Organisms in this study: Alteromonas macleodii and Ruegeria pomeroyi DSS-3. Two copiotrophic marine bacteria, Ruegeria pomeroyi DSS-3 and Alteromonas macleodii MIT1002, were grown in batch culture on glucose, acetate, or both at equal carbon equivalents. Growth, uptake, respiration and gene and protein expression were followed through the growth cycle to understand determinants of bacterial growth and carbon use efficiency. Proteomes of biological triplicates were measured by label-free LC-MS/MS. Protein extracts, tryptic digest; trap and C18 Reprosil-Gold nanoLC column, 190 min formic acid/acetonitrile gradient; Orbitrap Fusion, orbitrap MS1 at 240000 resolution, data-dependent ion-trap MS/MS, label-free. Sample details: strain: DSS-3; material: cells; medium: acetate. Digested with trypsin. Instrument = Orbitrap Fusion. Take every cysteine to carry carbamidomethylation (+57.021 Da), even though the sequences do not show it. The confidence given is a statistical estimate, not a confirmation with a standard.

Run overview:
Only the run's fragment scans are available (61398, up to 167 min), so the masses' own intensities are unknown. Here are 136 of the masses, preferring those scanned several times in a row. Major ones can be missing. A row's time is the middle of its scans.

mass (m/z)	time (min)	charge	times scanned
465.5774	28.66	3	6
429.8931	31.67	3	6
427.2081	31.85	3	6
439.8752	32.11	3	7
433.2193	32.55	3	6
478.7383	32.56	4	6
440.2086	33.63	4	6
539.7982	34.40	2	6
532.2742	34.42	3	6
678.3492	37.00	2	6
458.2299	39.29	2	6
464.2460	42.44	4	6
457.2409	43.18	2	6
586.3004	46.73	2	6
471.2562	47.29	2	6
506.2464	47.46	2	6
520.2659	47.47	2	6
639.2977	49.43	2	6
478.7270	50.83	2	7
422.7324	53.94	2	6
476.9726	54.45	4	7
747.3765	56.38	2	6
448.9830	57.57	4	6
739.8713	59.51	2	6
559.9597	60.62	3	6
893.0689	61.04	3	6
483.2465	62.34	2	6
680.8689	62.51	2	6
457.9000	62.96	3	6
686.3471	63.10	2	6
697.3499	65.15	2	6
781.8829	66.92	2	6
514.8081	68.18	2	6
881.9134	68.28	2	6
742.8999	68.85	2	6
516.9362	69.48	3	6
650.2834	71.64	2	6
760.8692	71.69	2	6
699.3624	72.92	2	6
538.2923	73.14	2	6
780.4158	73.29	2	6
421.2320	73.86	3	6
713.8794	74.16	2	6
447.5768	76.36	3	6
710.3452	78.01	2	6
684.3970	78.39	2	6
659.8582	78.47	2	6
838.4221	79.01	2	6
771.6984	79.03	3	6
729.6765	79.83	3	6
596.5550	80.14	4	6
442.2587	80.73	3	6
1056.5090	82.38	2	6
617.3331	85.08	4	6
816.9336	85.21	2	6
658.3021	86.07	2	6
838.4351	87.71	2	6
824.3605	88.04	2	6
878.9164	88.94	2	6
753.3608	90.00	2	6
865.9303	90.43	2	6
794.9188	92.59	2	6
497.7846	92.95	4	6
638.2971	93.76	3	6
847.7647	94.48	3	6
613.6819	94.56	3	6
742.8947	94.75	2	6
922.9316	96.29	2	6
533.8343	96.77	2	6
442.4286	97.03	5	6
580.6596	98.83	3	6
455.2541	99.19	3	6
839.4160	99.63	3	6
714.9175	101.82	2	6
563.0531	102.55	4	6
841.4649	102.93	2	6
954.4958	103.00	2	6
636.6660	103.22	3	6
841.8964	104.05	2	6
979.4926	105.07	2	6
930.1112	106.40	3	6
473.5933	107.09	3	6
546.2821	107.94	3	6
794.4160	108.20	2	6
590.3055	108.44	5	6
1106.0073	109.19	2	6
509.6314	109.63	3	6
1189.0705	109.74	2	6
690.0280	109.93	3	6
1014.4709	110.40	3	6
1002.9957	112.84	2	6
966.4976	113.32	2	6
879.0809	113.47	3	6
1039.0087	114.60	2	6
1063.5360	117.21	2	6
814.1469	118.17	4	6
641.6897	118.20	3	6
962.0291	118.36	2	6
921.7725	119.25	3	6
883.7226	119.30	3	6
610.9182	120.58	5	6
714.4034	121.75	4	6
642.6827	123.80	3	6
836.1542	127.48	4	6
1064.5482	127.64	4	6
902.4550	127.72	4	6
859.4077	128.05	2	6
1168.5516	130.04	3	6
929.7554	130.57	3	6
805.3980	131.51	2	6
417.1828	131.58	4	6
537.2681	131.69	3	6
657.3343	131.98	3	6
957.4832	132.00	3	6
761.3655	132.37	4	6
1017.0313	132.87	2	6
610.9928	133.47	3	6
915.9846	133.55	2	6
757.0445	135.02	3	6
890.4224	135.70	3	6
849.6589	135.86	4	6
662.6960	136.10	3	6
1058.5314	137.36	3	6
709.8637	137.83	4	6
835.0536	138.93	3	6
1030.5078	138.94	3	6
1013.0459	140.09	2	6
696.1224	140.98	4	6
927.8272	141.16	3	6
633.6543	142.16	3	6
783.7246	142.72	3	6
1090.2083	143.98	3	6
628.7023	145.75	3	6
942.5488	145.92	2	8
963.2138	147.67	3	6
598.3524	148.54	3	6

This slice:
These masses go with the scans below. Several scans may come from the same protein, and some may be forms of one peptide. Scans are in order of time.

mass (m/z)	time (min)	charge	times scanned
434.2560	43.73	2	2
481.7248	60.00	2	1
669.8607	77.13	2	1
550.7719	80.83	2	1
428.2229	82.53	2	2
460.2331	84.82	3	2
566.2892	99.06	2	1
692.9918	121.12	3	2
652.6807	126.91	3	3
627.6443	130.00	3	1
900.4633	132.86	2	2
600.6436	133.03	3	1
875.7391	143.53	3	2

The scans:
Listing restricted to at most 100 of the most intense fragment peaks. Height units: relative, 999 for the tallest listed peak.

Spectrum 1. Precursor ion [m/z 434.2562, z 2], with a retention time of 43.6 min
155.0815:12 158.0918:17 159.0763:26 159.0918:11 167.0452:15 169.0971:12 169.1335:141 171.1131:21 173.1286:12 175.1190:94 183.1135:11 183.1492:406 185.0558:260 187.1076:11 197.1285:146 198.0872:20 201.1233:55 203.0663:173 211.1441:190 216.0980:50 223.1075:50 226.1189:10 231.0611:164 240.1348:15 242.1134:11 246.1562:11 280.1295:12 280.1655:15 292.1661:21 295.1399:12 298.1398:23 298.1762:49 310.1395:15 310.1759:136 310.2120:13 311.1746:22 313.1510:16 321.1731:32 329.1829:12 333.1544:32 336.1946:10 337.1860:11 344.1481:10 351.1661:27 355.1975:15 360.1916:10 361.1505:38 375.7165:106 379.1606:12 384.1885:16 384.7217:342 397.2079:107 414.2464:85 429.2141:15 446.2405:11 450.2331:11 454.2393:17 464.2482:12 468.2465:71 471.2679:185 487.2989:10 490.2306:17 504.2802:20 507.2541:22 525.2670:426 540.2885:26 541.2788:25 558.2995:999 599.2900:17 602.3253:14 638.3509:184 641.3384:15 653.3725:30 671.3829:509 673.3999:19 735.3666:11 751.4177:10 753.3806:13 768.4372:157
Top candidate: VPLSGPAAR
Confidence: secure
Protein: Glutamine synthetase family protein (SPO1300, Q5LTW2)
Peaks accounted for:
155.0815,internal GP
158.0918,y1-NH3+
169.0971,internal PA
169.1335,a2+
173.1286,internal LS-CO
175.1190,y1+
183.1135,internal LS-H2O
183.1492,internal PL-CO
197.1285,b2+
201.1233,internal LS
211.1441,internal PL
226.1189,internal GPA
240.1348,internal PAA
242.1134,internal SGP
246.1562,y2+
280.1655,internal PLS-H2O
298.1762,internal PLS
310.2120,b3+
313.1510,internal SGPA
336.1946,y7++
355.1975,internal PLSG
375.7165,y8-H2O++
384.7217,y8++
414.2464,y4+
454.2393,y5-NH3+
471.2679,y5+
540.2885,y6-H2O+
558.2995,y6+
653.3725,y7-H2O+
671.3829,y7+
768.4372,y8+
Probably mixed in: DDLGASYK [z=2] - b2+ 231.0611, y2+ 310.1759, b3+ 344.1481, y3+ 397.2079, y4+ 468.2465, y5+ 525.2670, y6+ 638.3509, y7+ 753.3806

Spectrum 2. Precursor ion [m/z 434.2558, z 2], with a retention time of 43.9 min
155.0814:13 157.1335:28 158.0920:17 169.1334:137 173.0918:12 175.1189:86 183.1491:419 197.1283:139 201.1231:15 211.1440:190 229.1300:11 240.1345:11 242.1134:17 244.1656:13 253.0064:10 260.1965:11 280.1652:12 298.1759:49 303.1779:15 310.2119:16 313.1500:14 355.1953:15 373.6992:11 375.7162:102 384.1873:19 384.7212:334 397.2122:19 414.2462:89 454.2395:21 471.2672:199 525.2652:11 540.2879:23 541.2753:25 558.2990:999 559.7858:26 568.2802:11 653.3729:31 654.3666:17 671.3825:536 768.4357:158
Same precursor as scan 1 and at about the same time. Recurring here: that scan's b3+, y1+, y4+, y5+, y6+, y7+, y8+ and y8++.
Top candidate: VPLSGPAAR
Confidence: secure
Protein: Glutamine synthetase family protein (SPO1300, Q5LTW2)
Peaks accounted for:
155.0814,internal GP
158.0920,y1-NH3+
169.1334,a2+
175.1189,y1+
183.1491,internal PL-CO
197.1283,b2+
201.1231,internal LS
211.1440,internal PL
229.1300,y2-NH3+
240.1345,internal PAA
242.1134,internal SGP
280.1652,internal PLS-H2O
298.1759,internal PLS
310.2119,b3+
313.1500,internal SGPA
355.1953,internal PLSG
375.7162,y8-H2O++
384.7212,y8++
414.2462,y4+
454.2395,y5-NH3+
471.2672,y5+
540.2879,y6-H2O+
541.2753,y6-NH3+
558.2990,y6+
653.3729,y7-H2O+
671.3825,y7+
768.4357,y8+

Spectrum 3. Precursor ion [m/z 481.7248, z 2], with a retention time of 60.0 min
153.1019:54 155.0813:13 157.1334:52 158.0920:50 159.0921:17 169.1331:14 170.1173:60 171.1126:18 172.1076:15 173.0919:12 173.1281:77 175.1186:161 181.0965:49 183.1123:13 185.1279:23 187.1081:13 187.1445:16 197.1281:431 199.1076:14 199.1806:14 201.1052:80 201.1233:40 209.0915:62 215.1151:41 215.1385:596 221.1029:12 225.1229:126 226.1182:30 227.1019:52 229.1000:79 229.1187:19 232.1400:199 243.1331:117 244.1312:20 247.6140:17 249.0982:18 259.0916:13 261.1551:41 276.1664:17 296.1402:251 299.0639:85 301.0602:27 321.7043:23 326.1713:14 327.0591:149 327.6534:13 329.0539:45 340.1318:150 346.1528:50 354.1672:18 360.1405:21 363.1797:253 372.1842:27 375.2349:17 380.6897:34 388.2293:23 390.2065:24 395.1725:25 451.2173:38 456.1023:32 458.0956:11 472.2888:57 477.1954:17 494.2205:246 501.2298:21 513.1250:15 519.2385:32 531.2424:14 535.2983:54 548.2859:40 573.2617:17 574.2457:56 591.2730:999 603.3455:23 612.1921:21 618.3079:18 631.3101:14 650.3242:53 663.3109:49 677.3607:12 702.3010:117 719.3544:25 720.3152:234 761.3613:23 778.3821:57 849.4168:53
Top candidate: EIEPMMGR
Confidence: secure
Protein: Glutamine synthetase family protein (SPO1300, Q5LTW2)
Peaks accounted for:
158.0920,y1-NH3+
175.1186,y1+
199.1076,internal EP-CO
201.1052,internal PM-CO
209.0915,internal EP-H2O
215.1151,y2-NH3+
215.1385,a2+
225.1229,b2-H2O+
227.1019,internal EP
229.1000,internal PM
232.1400,y2+
243.1331,b2+
247.6140,y4++
296.1402,y5++
346.1528,y3-NH3+
354.1672,b3-H2O+
360.1405,internal PMM
363.1797,y3+
451.2173,b4-H2O+
477.1954,y4-NH3+
494.2205,y4+
574.2457,y5-NH3+
591.2730,y5+
702.3010,y6-H2O+
720.3152,y6+
Probably mixed in: LAQDFNVR [z=2] - b2+ 185.1279, y3+ 388.2293, y4+ 535.2983, y5+ 650.3242, y6+ 778.3821, y7+ 849.4168

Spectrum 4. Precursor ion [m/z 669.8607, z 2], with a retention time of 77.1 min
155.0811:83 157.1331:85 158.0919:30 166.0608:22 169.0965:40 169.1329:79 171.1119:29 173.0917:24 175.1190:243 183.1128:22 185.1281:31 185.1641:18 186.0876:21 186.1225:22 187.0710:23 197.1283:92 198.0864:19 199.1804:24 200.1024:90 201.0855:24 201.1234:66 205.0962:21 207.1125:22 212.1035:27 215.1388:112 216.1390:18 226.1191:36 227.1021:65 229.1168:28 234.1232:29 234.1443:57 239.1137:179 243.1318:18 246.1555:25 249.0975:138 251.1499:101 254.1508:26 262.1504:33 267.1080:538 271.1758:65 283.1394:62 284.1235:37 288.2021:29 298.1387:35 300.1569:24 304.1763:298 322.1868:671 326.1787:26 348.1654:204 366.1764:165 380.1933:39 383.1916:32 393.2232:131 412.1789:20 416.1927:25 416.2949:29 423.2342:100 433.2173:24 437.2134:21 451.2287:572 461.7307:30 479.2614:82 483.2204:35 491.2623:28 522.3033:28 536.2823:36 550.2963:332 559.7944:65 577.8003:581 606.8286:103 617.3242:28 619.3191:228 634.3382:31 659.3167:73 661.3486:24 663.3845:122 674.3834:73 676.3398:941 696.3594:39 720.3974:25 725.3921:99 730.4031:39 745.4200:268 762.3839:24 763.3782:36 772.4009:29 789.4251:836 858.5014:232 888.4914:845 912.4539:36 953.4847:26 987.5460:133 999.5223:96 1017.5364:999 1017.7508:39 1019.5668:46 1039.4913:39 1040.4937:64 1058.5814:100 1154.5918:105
Top candidate: ALHEVLGPEFAR
Confidence: secure
Protein: Glutamine synthetase family protein (SPO1300, Q5LTW2)
Peaks accounted for:
155.0811,internal GP
157.1331,a2+
158.0919,y1-NH3+
171.1119,internal LG
175.1190,y1+
185.1281,b2+
201.1234,internal EV-CO
227.1021,internal PE
229.1168,internal EV
239.1137,internal HE-CO
246.1555,y2+
249.0975,internal HE-H2O
251.1499,internal LH
267.1080,internal HE
284.1235,internal GPE
304.1763,b3-H2O+
322.1868,b3+
348.1654,internal HEV-H2O
366.1764,internal HEV
380.1933,internal LHE
393.2232,y3+
423.2342,a4+
433.2173,b4-H2O+
451.2287,b4+
479.2614,internal LHEV
522.3033,a5+
550.2963,b5+
577.8003,y10++
619.3191,y5+
634.3382,y11++
659.3167,y6-NH3+
661.3486,p-NH3++
663.3845,b6+
676.3398,y6+
720.3974,b7+
772.4009,y7-NH3+
789.4251,y7+
888.4914,y8+
999.5223,y9-H2O+
1017.5364,y9+
1154.5918,y10+

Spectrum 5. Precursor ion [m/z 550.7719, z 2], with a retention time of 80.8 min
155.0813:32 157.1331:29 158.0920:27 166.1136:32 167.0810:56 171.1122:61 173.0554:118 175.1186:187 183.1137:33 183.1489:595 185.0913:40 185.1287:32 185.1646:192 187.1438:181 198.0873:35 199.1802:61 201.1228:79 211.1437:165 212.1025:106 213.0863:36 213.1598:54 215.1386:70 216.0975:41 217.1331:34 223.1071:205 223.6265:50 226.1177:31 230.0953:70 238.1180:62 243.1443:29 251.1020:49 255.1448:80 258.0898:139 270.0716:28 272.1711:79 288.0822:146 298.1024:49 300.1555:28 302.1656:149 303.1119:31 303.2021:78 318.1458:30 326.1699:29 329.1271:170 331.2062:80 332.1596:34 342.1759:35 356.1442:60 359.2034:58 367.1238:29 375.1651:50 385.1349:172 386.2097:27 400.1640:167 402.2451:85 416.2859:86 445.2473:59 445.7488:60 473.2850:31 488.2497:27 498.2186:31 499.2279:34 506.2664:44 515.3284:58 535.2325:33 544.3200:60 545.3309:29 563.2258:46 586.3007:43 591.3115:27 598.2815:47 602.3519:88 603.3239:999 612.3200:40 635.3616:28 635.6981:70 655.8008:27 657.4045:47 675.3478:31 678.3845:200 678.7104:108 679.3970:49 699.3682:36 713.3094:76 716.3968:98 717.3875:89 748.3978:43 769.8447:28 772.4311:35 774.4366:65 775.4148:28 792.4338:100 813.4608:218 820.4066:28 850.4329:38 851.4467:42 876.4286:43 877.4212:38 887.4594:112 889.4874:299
Top candidate: DGDPIPFSPR
Confidence: secure
Protein: Glutamine synthetase family protein (SPO1300, Q5LTW2)
Peaks accounted for:
158.0920,y1-NH3+
173.0554,b2+
175.1186,y1+
255.1448,y2-NH3+
270.0716,b3-H2O+
272.1711,y2+
288.0822,b3+
302.1656,y5++
326.1699,internal DPI
332.1596,internal PFS
342.1759,y3-NH3+
359.2034,y3+
367.1238,b4-H2O+
385.1349,b4+
445.2473,internal IPFS
498.2186,b5+
506.2664,y4+
586.3007,y5-NH3+
603.3239,y5+
813.4608,y7+
Probably mixed in: VLPCAAYCNGELGVK [z=3] - b2+ 213.1598, y3+ 303.2021, y4+ 416.2859, y5+ 545.3309, y6+ 602.3519, b6+ 612.3200, y7+ 716.3968, y8+ 876.4286

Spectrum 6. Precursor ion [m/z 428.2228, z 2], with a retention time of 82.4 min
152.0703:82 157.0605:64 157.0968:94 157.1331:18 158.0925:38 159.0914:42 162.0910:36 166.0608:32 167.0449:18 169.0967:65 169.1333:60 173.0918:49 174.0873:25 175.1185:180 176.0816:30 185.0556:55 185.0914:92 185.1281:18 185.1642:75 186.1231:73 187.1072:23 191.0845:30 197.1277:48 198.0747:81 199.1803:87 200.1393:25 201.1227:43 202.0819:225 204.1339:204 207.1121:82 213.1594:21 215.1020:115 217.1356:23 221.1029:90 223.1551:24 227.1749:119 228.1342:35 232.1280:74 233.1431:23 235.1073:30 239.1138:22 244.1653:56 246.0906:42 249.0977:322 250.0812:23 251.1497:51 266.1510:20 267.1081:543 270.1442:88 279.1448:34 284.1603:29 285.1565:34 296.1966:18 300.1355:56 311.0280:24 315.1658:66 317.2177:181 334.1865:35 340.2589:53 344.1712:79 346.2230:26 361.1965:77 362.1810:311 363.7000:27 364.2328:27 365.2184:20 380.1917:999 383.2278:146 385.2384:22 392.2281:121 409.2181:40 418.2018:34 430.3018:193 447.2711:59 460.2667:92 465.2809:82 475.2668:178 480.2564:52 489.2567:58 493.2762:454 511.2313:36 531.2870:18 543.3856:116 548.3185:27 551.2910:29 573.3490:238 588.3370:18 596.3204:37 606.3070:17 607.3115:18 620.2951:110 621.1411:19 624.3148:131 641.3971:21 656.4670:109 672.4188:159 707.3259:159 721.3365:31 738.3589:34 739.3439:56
Top candidate: EHLLMNV
Confidence: secure
Protein: Glutamine synthetase family protein (SPO1300, Q5LTW2)
Peaks accounted for:
215.1020,y2-NH3+
232.1280,y2+
239.1138,a2+
249.0977,b2-H2O+
267.1081,b2+
362.1810,b3-H2O+
363.7000,y6++
364.2328,internal HLL
380.1917,b3+
465.2809,a4+
475.2668,b4-H2O+
493.2762,b4+
596.3204,a5+
606.3070,b5-H2O+
624.3148,b5+
721.3365,b6-NH3+
738.3589,b6+

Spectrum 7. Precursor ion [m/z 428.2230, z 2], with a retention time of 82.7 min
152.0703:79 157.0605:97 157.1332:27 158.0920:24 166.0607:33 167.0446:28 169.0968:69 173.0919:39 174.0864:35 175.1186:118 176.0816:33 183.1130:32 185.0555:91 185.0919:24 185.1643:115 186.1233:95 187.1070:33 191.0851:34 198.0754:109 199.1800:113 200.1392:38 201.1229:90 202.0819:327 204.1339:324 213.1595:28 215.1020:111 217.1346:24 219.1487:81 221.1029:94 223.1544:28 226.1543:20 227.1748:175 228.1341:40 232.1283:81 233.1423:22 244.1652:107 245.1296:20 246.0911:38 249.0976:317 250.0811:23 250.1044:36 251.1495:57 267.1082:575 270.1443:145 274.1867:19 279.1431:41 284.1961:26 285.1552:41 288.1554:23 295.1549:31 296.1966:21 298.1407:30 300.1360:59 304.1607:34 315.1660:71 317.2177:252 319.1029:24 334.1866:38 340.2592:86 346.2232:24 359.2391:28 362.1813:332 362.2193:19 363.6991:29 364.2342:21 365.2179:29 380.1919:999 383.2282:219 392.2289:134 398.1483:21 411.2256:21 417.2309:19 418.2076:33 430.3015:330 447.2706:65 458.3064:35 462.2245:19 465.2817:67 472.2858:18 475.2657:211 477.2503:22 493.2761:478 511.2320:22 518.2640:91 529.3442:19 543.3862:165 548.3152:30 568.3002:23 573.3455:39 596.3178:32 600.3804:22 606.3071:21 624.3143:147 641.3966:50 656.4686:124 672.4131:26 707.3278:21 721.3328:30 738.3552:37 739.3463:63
Same precursor as scan 6 and at about the same time. Shared peaks include that scan's b2+, b3+, b4+, b5+, b6+, y2+ and y6++.
Top candidate: EHLLMNV
Confidence: secure
Protein: Glutamine synthetase family protein (SPO1300, Q5LTW2)
Peaks accounted for:
215.1020,y2-NH3+
232.1283,y2+
249.0976,b2-H2O+
267.1082,b2+
362.1813,b3-H2O+
363.6991,y6++
364.2342,internal HLL
380.1919,b3+
465.2817,a4+
475.2657,b4-H2O+
493.2761,b4+
596.3178,a5+
606.3071,b5-H2O+
624.3143,b5+
721.3328,b6-NH3+
738.3552,b6+

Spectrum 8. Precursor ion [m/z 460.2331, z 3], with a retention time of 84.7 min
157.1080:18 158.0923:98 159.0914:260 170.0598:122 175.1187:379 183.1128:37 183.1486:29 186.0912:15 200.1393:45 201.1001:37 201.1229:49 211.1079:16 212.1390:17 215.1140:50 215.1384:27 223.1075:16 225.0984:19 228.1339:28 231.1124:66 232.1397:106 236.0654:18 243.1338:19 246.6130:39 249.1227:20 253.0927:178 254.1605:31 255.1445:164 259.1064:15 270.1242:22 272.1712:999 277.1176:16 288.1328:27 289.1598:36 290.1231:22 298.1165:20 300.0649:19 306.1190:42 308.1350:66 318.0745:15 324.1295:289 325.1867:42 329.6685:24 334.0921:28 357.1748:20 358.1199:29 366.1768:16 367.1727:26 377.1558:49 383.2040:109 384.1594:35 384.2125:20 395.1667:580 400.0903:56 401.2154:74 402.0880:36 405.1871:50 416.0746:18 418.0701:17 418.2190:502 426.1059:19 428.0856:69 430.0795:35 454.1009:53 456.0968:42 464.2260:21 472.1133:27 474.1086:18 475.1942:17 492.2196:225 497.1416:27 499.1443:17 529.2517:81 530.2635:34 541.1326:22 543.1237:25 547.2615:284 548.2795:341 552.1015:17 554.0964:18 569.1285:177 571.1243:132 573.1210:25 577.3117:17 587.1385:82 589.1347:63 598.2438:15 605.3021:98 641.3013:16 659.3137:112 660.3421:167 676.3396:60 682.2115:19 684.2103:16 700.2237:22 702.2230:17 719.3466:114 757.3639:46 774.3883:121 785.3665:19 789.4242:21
Top candidate: DHAAPINLEWGR
Confidence: secure
Protein: Glutamine synthetase family protein (SPO1300, Q5LTW2)
Peaks accounted for:
157.1080,y1-H2O+
158.0923,y1-NH3+
159.0914,imm W
175.1187,y1+
200.1393,internal IN-CO
201.1001,y3-NH3++
215.1140,y2-NH3+
215.1384,internal LE-CO
225.0984,a2+
228.1339,internal IN
232.1397,y2+
243.1338,internal LE
246.6130,b5++
253.0927,b2+
306.1190,b3-H2O+
324.1295,b3+
325.1867,internal PIN
357.1748,internal NLE
367.1727,a4+
377.1558,b4-H2O+
395.1667,b4+
418.2190,y3+
464.2260,a5+
492.2196,b5+
529.2517,y4-H2O+
547.2615,y4+
577.3117,a6+
605.3021,b6+
660.3421,y5+
719.3466,b7+
757.3639,y6-NH3+
774.3883,y6+

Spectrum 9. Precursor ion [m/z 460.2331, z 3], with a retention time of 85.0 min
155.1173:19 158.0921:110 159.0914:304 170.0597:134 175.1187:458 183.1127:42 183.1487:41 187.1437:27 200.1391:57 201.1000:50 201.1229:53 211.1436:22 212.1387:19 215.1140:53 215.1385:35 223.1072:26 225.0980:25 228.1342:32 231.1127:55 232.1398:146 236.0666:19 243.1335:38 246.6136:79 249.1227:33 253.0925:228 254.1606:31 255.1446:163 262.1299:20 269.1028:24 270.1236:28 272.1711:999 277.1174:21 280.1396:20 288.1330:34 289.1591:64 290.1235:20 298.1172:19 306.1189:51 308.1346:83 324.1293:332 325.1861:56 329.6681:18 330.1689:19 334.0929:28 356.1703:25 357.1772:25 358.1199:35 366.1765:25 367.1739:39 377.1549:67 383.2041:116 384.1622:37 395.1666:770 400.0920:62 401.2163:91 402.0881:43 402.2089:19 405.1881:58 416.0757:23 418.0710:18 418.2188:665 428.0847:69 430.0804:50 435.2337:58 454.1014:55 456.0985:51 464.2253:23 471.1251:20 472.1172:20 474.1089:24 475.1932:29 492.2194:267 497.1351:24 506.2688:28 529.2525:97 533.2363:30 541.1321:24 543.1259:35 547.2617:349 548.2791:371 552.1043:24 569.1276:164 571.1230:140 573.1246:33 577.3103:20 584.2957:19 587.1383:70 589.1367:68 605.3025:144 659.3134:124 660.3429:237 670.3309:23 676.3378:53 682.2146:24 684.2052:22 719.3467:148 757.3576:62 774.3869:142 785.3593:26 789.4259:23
The same precursor as scan 8 and at about the same time. The peaks in common include that scan's b6+, b7+, y1+, y2+, y3+, y4+, y5+ and y6+.
Top candidate: DHAAPINLEWGR
Confidence: secure
Protein: Glutamine synthetase family protein (SPO1300, Q5LTW2)
Peaks accounted for:
158.0921,y1-NH3+
159.0914,imm W
175.1187,y1+
183.1487,internal PI-CO
200.1391,internal IN-CO
201.1000,y3-NH3++
211.1436,internal PI
215.1140,y2-NH3+
215.1385,internal LE-CO
225.0980,a2+
228.1342,internal IN
232.1398,y2+
243.1335,internal LE
246.6136,b5++
253.0925,b2+
280.1396,internal HAA
306.1189,b3-H2O+
324.1293,b3+
325.1861,internal PIN
357.1772,internal NLE
367.1739,a4+
377.1549,b4-H2O+
395.1666,b4+
418.2188,y3+
435.2337,y7-H2O++
464.2253,a5+
492.2194,b5+
529.2525,y4-H2O+
547.2617,y4+
577.3103,a6+
605.3025,b6+
660.3429,y5+
719.3467,b7+
757.3576,y6-NH3+
774.3869,y6+

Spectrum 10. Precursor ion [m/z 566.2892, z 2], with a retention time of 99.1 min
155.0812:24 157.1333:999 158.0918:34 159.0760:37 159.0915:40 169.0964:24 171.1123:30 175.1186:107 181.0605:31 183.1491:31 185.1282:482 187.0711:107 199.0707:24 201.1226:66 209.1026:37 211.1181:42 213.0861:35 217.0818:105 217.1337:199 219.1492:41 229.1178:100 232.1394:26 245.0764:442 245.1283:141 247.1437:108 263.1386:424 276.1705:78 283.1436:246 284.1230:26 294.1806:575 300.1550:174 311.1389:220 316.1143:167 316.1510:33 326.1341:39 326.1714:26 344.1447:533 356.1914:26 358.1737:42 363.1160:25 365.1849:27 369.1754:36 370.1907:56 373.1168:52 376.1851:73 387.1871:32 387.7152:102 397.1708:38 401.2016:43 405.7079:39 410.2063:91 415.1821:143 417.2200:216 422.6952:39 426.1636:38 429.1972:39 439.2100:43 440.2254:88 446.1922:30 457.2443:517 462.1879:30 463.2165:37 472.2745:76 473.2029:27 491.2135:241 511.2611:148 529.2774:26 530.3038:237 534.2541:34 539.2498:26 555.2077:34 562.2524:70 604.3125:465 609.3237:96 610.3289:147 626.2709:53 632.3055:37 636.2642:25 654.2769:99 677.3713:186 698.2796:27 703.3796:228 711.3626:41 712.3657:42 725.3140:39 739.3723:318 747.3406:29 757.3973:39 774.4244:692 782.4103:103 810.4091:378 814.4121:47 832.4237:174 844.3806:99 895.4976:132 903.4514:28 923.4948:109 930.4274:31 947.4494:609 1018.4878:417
Top candidate: LADEVFYFK
Confidence: secure
Protein: Glutamine synthetase family protein (SPO1300, Q5LTW2)
Peaks accounted for:
157.1333,a2+
185.1282,b2+
276.1705,y2-H2O+
294.1806,y2+
300.1550,b3+
316.1143,internal ADE
326.1341,internal DEV-H2O
344.1447,internal DEV
358.1737,internal EVF-H2O
376.1851,internal EVF
401.2016,a4+
410.2063,internal VFY
415.1821,internal ADEV
429.1972,b4+
457.2443,y3+
491.2135,internal DEVF
539.2498,internal EVFY
604.3125,y4+
703.3796,y5+
814.4121,y6-H2O+
832.4237,y6+
930.4274,y7-NH3+
947.4494,y7+
1018.4878,y8+
Probably mixed in: ARPDAVEALPFLGQGR [z=3] - y1+ 175.1186, y2+ 232.1394, y4+ 417.2200, b4+ 440.2254, b5+ 511.2611, y5+ 530.3038, b6+ 610.3289, y6+ 677.3713, b7+ 739.3723, y7+ 774.4244, b8+ 810.4091, b9+ 923.4948

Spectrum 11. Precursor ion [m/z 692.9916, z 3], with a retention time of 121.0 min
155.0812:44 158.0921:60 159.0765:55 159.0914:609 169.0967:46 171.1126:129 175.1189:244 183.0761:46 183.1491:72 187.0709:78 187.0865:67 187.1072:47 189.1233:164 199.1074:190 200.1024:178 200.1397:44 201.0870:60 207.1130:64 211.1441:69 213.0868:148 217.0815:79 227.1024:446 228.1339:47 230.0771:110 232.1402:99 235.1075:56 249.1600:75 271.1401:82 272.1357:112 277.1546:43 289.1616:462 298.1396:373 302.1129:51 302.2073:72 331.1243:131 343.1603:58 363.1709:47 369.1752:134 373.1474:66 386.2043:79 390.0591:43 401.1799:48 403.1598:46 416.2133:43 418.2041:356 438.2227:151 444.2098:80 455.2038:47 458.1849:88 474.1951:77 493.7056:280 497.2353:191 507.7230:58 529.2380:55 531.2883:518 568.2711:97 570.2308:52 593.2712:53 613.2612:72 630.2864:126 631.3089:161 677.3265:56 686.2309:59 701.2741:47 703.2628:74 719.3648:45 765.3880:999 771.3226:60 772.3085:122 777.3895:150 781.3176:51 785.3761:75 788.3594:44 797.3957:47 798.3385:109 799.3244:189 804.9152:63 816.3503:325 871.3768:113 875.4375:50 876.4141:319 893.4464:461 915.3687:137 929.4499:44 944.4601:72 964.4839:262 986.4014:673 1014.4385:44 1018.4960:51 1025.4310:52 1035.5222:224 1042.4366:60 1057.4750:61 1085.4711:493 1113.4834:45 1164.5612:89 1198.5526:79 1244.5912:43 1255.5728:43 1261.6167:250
Top candidate: ADWTDNLPEAAQAYLENR
Confidence: secure
Protein: Glutamine synthetase family protein (SPO1300, Q5LTW2)
Peaks accounted for:
158.0921,y1-NH3+
159.0765,a2+
159.0914,imm W
175.1189,y1+
183.0761,internal EA-H2O
183.1491,internal LP-CO
187.0709,b2+
199.1074,internal PE-CO
200.1024,internal AQ
200.1397,internal NL-CO
201.0870,internal EA
207.1130,internal AY-CO
211.1441,internal LP
217.0815,internal TD
227.1024,internal PE
228.1339,internal NL
230.0771,internal DN
235.1075,internal AY
249.1600,internal YL-CO
271.1401,internal AAQ
272.1357,y2-NH3+
277.1546,internal YL
289.1616,y2+
298.1396,internal PEA
302.1129,internal DW
331.1243,internal TDN
343.1603,internal DNL
369.1752,internal PEAA
373.1474,b3+
401.1799,y3-NH3+
403.1598,internal DWT
418.2041,y3+
438.2227,y7-H2O++
444.2098,internal TDNL
474.1951,b4+
497.2353,internal PEAAQ
531.2883,y4+
568.2711,internal PEAAQA
631.3089,y11++
677.3265,y5-NH3+
703.2628,b6+
765.3880,y6+
788.3594,a7+
798.3385,b7-H2O+
799.3244,b7-NH3+
816.3503,b7+
875.4375,y7-H2O+
876.4141,y7-NH3+
893.4464,y7+
964.4839,y8+
1018.4960,y9-NH3+
1035.5222,y9+
1042.4366,b9+
1113.4834,b10+
1164.5612,y10+
1244.5912,y11-NH3+
1261.6167,y11+
Probably mixed in: APGHYDMVDVLGL [z=2] - b2+ 169.0967, y2+ 189.1233, y3+ 302.2073, b7+ 772.3085, b8+ 871.3768, b9+ 986.4014, b10+ 1085.4711, b11+ 1198.5526, b12+ 1255.5728

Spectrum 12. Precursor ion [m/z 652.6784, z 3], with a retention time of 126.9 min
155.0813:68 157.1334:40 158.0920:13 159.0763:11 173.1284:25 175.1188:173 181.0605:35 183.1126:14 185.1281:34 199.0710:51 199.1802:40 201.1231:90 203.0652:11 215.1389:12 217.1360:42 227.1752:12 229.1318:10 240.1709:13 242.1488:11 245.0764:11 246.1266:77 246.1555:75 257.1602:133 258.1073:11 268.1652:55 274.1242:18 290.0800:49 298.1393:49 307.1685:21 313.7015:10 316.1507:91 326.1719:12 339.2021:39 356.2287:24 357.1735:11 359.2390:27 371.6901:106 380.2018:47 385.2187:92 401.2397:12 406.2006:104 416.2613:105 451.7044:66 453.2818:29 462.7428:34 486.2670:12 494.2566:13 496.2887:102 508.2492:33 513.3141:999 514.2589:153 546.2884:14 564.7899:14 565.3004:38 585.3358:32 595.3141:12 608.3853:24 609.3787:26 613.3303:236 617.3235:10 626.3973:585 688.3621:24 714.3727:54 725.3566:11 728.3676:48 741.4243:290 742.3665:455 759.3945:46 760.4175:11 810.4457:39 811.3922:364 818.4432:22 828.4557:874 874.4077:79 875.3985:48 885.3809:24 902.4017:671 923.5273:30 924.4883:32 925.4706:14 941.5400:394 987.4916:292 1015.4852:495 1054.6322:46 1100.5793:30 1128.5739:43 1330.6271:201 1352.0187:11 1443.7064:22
Top candidate: RLDEVECIISDLPGIAR
Confidence: secure
Protein: Glutamine synthetase family protein (SPO1300, Q5LTW2)
Peaks accounted for:
155.0813,internal PG
157.1334,internal IA-CO
158.0920,y1-NH3+
173.1284,internal IS-CO
175.1188,y1+
183.1126,internal IS-H2O
185.1281,internal IA
199.1802,internal II-CO
201.1231,internal IS
203.0652,internal SD
227.1752,internal II
229.1318,y2-NH3+
242.1488,internal GIA
245.0764,internal DE
246.1555,y2+
257.1602,y5++
268.1652,internal LPG
290.0800,internal EC
298.1393,internal ISD-H2O
307.1685,b5++
313.7015,y6++
316.1507,internal ISD
326.1719,internal DLP
339.2021,internal PGIA
359.2390,y3+
371.6901,b6++
385.2187,b3+
416.2613,y4+
451.7044,b7++
486.2670,a4+
496.2887,y5-NH3+
508.2492,b8++
513.3141,y5+
514.2589,b4+
564.7899,b9++
585.3358,a5+
595.3141,b5-H2O+
613.3303,b5+
626.3973,y6+
714.3727,a6+
741.4243,y7+
742.3665,b6+
810.4457,y8-H2O+
828.4557,y8+
874.4077,a7+
885.3809,b7-NH3+
902.4017,b7+
923.5273,y9-H2O+
941.5400,y9+
987.4916,a8+
1015.4852,b8+
1054.6322,y10+
1100.5793,a9+
1128.5739,b9+
1330.6271,b11+
1443.7064,b12+

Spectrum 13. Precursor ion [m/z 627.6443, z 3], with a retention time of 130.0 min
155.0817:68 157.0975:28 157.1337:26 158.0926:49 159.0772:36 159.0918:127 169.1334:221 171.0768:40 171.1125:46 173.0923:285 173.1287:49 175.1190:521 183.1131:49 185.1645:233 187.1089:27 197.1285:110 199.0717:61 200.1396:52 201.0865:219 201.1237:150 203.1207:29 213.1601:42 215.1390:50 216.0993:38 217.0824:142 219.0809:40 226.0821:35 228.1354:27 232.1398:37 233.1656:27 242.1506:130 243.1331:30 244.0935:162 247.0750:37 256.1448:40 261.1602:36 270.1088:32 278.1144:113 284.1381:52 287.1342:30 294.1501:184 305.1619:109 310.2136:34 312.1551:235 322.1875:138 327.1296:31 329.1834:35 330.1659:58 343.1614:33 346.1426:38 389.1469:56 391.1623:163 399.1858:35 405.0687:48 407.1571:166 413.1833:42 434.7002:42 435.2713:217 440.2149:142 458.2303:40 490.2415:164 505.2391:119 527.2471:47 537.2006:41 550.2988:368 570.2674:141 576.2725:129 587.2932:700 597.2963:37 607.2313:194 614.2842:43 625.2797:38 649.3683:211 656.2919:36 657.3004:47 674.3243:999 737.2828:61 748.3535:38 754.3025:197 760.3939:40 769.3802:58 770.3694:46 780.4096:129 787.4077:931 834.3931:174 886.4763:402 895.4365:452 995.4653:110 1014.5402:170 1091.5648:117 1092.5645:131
Top candidate: AEYNEFLQVISPWER
Confidence: secure
Protein: Glutamine synthetase family protein (SPO1300, Q5LTW2)
Peaks accounted for:
158.0926,y1-NH3+
159.0918,imm W
173.0923,a2+
173.1287,internal IS-CO
175.1190,y1+
183.1131,internal IS-H2O
185.1645,internal VI-CO
200.1396,internal QV-CO
201.0865,b2+
201.1237,internal IS
213.1601,internal VI
216.0993,internal NE-CO
226.0821,internal NE-H2O
228.1354,internal QV
233.1656,internal FL-CO
244.0935,internal NE
256.1448,internal PW-CO
261.1602,internal FL
278.1144,internal YN
284.1381,internal PW
287.1342,y2-NH3+
294.1501,y4++
346.1426,b3-H2O+
389.1469,internal EYN-H2O
391.1623,internal NEF
407.1571,internal EYN
413.1833,internal PWE
490.2415,y3+
570.2674,y4-NH3+
587.2932,y4+
607.2313,b5+
657.3004,y5-NH3+
674.3243,y5+
737.2828,b6-NH3+
754.3025,b6+
787.4077,y6+
886.4763,y7+
1014.5402,y8+
Probably mixed in: AGLSEISEPVDMVDIFR [z=3] - b3+ 242.1506, y2+ 322.1875, b4+ 329.1834, y3+ 435.2713, y4+ 550.2988, y5+ 649.3683, y6+ 780.4096, y7+ 895.4365

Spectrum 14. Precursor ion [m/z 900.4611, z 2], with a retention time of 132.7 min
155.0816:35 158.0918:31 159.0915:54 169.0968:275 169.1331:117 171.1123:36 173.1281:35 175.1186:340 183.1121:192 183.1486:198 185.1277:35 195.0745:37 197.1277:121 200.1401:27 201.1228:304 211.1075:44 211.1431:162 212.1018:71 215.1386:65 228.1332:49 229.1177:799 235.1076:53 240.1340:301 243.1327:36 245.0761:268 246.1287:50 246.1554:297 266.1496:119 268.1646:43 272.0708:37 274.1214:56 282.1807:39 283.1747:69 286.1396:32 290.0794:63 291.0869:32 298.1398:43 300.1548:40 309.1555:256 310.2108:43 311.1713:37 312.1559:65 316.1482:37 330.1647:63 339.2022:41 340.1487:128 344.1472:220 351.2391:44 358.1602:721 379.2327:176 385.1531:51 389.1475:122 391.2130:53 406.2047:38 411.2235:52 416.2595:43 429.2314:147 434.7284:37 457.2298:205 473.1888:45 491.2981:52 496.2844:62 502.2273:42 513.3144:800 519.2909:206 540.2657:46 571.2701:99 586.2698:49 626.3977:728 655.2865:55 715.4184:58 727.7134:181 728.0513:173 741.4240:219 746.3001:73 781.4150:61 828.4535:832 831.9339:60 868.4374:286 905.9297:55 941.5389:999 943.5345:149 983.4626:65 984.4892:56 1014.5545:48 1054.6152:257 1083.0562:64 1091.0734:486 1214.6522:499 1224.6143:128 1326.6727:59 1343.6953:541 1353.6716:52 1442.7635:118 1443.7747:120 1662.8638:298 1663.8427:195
Relative to scan 12, the neutral mass is about 156.11 Da lighter. Shared peaks include scan 12's y2+, y4+, y5+, y6+, y7+, y8+, y9+ and y10+. Shifted by that mass: scan 12's b3+ to 229.1177 (b2+ here), b4+ to 358.1602 (b3+ here), b5+ to 457.2298 (b4+ here), b6+ to 586.2698 (b5+ here), b7+ to 746.3001 (b6+ here).
Top candidate: LDEVECIISDLPGIAR
Confidence: secure
Protein: Glutamine synthetase family protein (SPO1300, Q5LTW2)
Peaks accounted for:
155.0816,internal PG
158.0918,y1-NH3+
171.1123,internal GI
175.1186,y1+
183.1486,internal LP-CO
185.1277,internal IA
201.1228,a2+
211.1075,b2-H2O+
211.1431,internal LP
229.1177,b2+
245.0761,internal DE
246.1287,internal CI-CO
246.1554,y2+
268.1646,internal LPG
272.0708,internal EC-H2O
274.1214,internal CI
290.0794,internal EC
298.1398,internal ISD-H2O
316.1482,internal ISD
330.1647,a3+
339.2022,internal PGIA
340.1487,b3-H2O+
344.1472,internal DEV
358.1602,b3+
389.1475,internal VEC
416.2595,y4+
429.2314,a4+
457.2298,b4+
473.1888,internal DEVE
496.2844,y5-NH3+
513.3144,y5+
586.2698,b5+
626.3977,y6+
741.4240,y7+
746.3001,b6+
828.4535,y8+
941.5389,y9+
1054.6152,y10+
1214.6522,y11+
1326.6727,y12-NH3+
1343.6953,y12+
1442.7635,y13+
1443.7747,y13+ isotope

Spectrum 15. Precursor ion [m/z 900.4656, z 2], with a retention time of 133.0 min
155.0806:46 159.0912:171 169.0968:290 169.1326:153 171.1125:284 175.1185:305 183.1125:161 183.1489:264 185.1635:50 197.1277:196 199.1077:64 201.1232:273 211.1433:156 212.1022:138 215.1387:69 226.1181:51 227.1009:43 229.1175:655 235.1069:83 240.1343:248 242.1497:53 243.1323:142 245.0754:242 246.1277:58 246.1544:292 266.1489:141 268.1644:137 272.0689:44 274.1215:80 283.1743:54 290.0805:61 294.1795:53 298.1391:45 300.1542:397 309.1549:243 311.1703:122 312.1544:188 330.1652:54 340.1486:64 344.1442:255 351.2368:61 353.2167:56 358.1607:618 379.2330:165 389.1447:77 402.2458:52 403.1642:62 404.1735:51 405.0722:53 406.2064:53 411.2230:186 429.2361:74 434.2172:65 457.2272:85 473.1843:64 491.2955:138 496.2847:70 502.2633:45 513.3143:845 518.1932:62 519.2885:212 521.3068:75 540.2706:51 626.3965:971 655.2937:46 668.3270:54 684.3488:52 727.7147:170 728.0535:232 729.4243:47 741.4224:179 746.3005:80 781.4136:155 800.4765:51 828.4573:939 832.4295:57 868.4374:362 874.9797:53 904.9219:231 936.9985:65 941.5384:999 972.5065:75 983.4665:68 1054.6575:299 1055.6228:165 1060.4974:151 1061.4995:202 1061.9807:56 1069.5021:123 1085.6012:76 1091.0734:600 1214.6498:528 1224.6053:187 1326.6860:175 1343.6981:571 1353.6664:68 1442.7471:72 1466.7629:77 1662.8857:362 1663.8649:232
The same precursor as scan 14 and at about the same time. The peaks in common include scan 14's y5+, y6+, y7+, y8+, y9+, y11+, y12+ and y13+.
Top candidate: LDEVECIISDLPGIAR
Confidence: secure
Protein: Glutamine synthetase family protein (SPO1300, Q5LTW2)
Peaks accounted for:
155.0806,internal PG
171.1125,internal GI
175.1185,y1+
183.1489,internal LP-CO
201.1232,a2+
211.1433,internal LP
229.1175,b2+
242.1497,internal GIA
245.0754,internal DE
246.1277,internal CI-CO
246.1544,y2+
268.1644,internal LPG
272.0689,internal EC-H2O
274.1215,internal CI
290.0805,internal EC
330.1652,a3+
340.1486,b3-H2O+
344.1442,internal DEV
358.1607,b3+
389.1447,internal VEC
403.1642,internal ECI
429.2361,a4+
457.2272,b4+
473.1843,internal DEVE
496.2847,y5-NH3+
513.3143,y5+
518.1932,internal EVEC
626.3965,y6+
741.4224,y7+
746.3005,b6+
828.4573,y8+
941.5384,y9+
1214.6498,y11+
1343.6981,y12+
1442.7471,y13+

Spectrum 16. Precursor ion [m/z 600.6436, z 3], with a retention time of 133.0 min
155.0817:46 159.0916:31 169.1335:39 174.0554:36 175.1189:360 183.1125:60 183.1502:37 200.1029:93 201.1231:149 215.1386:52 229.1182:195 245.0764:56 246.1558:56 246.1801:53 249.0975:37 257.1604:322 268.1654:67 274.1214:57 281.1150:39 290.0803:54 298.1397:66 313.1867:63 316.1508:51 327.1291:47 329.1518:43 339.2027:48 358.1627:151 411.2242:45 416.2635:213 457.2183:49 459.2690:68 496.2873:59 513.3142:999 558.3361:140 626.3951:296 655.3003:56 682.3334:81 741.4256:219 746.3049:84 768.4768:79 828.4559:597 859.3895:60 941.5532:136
Same neutral mass as scan 14, at another charge and at about the same time. Shared peaks include that scan's b6+, y1+, y2+, y4+, y5+, y6+, y7+ and y8+.
Top candidate: LDEVECIISDLPGIAR
Confidence: secure
Protein: Glutamine synthetase family protein (SPO1300, Q5LTW2)
Peaks accounted for:
155.0817,internal PG
175.1189,y1+
201.1231,a2+
229.1182,b2+
245.0764,internal DE
246.1558,y2+
257.1604,y5++
268.1654,internal LPG
274.1214,internal CI
290.0803,internal EC
298.1397,internal ISD-H2O
316.1508,internal ISD
339.2027,internal PGIA
358.1627,b3+
416.2635,y4+
496.2873,y5-NH3+
513.3142,y5+
626.3951,y6+
741.4256,y7+
746.3049,b6+
828.4559,y8+
859.3895,b7+

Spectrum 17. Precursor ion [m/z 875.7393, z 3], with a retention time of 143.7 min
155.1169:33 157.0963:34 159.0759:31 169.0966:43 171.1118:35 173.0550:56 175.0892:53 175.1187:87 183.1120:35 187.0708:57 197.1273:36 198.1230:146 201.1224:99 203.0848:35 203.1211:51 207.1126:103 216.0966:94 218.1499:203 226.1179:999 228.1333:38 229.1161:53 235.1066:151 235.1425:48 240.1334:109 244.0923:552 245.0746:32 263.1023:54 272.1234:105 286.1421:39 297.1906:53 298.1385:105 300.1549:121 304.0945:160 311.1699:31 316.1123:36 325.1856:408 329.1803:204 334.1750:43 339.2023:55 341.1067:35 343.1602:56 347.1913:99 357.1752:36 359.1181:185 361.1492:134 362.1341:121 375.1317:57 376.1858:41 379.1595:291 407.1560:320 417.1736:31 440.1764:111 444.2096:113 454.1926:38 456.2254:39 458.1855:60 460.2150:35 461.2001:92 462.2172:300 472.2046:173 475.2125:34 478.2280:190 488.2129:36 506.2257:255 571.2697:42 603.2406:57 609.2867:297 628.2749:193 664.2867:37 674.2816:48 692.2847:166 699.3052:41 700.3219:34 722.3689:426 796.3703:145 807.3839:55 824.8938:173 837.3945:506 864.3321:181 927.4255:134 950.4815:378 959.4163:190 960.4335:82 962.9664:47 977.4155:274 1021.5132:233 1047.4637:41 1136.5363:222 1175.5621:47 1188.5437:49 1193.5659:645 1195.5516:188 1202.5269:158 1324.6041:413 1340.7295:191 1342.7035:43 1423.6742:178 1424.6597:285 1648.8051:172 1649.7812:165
Top candidate: GDAYVGEGDIPQVMGDALDLFDEAK
Confidence: secure
Protein: Glutamine synthetase family protein (SPO1300, Q5LTW2)
Peaks accounted for:
157.0963,internal VG
159.0759,internal DA-CO
173.0550,b2+
187.0708,internal DA
198.1230,internal PQ-CO
201.1224,y2-NH3+
207.1126,internal AY-CO
216.0966,a3+
218.1499,y2+
226.1179,internal PQ
228.1333,internal QV
229.1161,internal DI
235.1066,internal AY
244.0923,b3+
245.0746,internal DE
263.1023,internal FD
300.1549,internal DAL
304.0945,internal MGD
316.1123,internal DEA
325.1856,internal PQV
329.1803,y3-H2O+
334.1750,internal AYV
339.2023,internal IPQ
343.1602,internal VGEG
347.1913,y3+
357.1752,internal GDAL
359.1181,internal GEGD
375.1317,internal MGDA
376.1858,internal DLF
379.1595,a4+
407.1560,b4+
444.2096,y4-H2O+
456.2254,internal PQVM
462.2172,y4+
478.2280,a5+
488.2129,b5-H2O+
506.2257,b5+
609.2867,y5+
628.2749,internal PQVMGD
664.2867,a7+
674.2816,b7-H2O+
692.2847,b7+
722.3689,y6+
824.8938,y15++
837.3945,y7+
864.3321,b9+
950.4815,y8+
959.4163,b10-H2O+
977.4155,b10+
1021.5132,y9+
1136.5363,y10+
1175.5621,y11-H2O+
1193.5659,y11+
1202.5269,b12+
1324.6041,y12+
1423.6742,y13+

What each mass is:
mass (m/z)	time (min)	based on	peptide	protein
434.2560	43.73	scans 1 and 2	VPLSGPAAR	Glutamine synthetase family protein (Q5LTW2)
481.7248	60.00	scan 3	EIEPMMGR	Glutamine synthetase family protein (Q5LTW2)
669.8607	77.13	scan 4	ALHEVLGPEFAR	Glutamine synthetase family protein (Q5LTW2)
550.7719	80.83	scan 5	DGDPIPFSPR	Glutamine synthetase family protein (Q5LTW2)
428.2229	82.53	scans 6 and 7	EHLLMNV	Glutamine synthetase family protein (Q5LTW2)
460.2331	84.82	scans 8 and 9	DHAAPINLEWGR	Glutamine synthetase family protein (Q5LTW2)
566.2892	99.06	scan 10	LADEVFYFK	Glutamine synthetase family protein (Q5LTW2)
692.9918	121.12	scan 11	ADWTDNLPEAAQAYLENR	Glutamine synthetase family protein (Q5LTW2)
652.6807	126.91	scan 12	RLDEVECIISDLPGIAR	Glutamine synthetase family protein (Q5LTW2)
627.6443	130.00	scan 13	AEYNEFLQVISPWER	Glutamine synthetase family protein (Q5LTW2)
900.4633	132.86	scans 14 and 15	LDEVECIISDLPGIAR	Glutamine synthetase family protein (Q5LTW2)
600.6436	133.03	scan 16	LDEVECIISDLPGIAR	Glutamine synthetase family protein (Q5LTW2)
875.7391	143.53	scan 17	GDAYVGEGDIPQVMGDALDLFDEAK	Glutamine synthetase family protein (Q5LTW2)

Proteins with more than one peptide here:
- Scans 1, 2, 3, 4, 5, 6, 7, 8, 9, 10, 11, 12, 13, 14, 15, 16 and 17: 12 peptides of Glutamine synthetase family protein (SPO1300, Q5LTW2). These scans cover residues 2-36, 110-119, 156-163, 224-232, 319-330, 339-347, 387-423 and 431-452 of its 452 residues.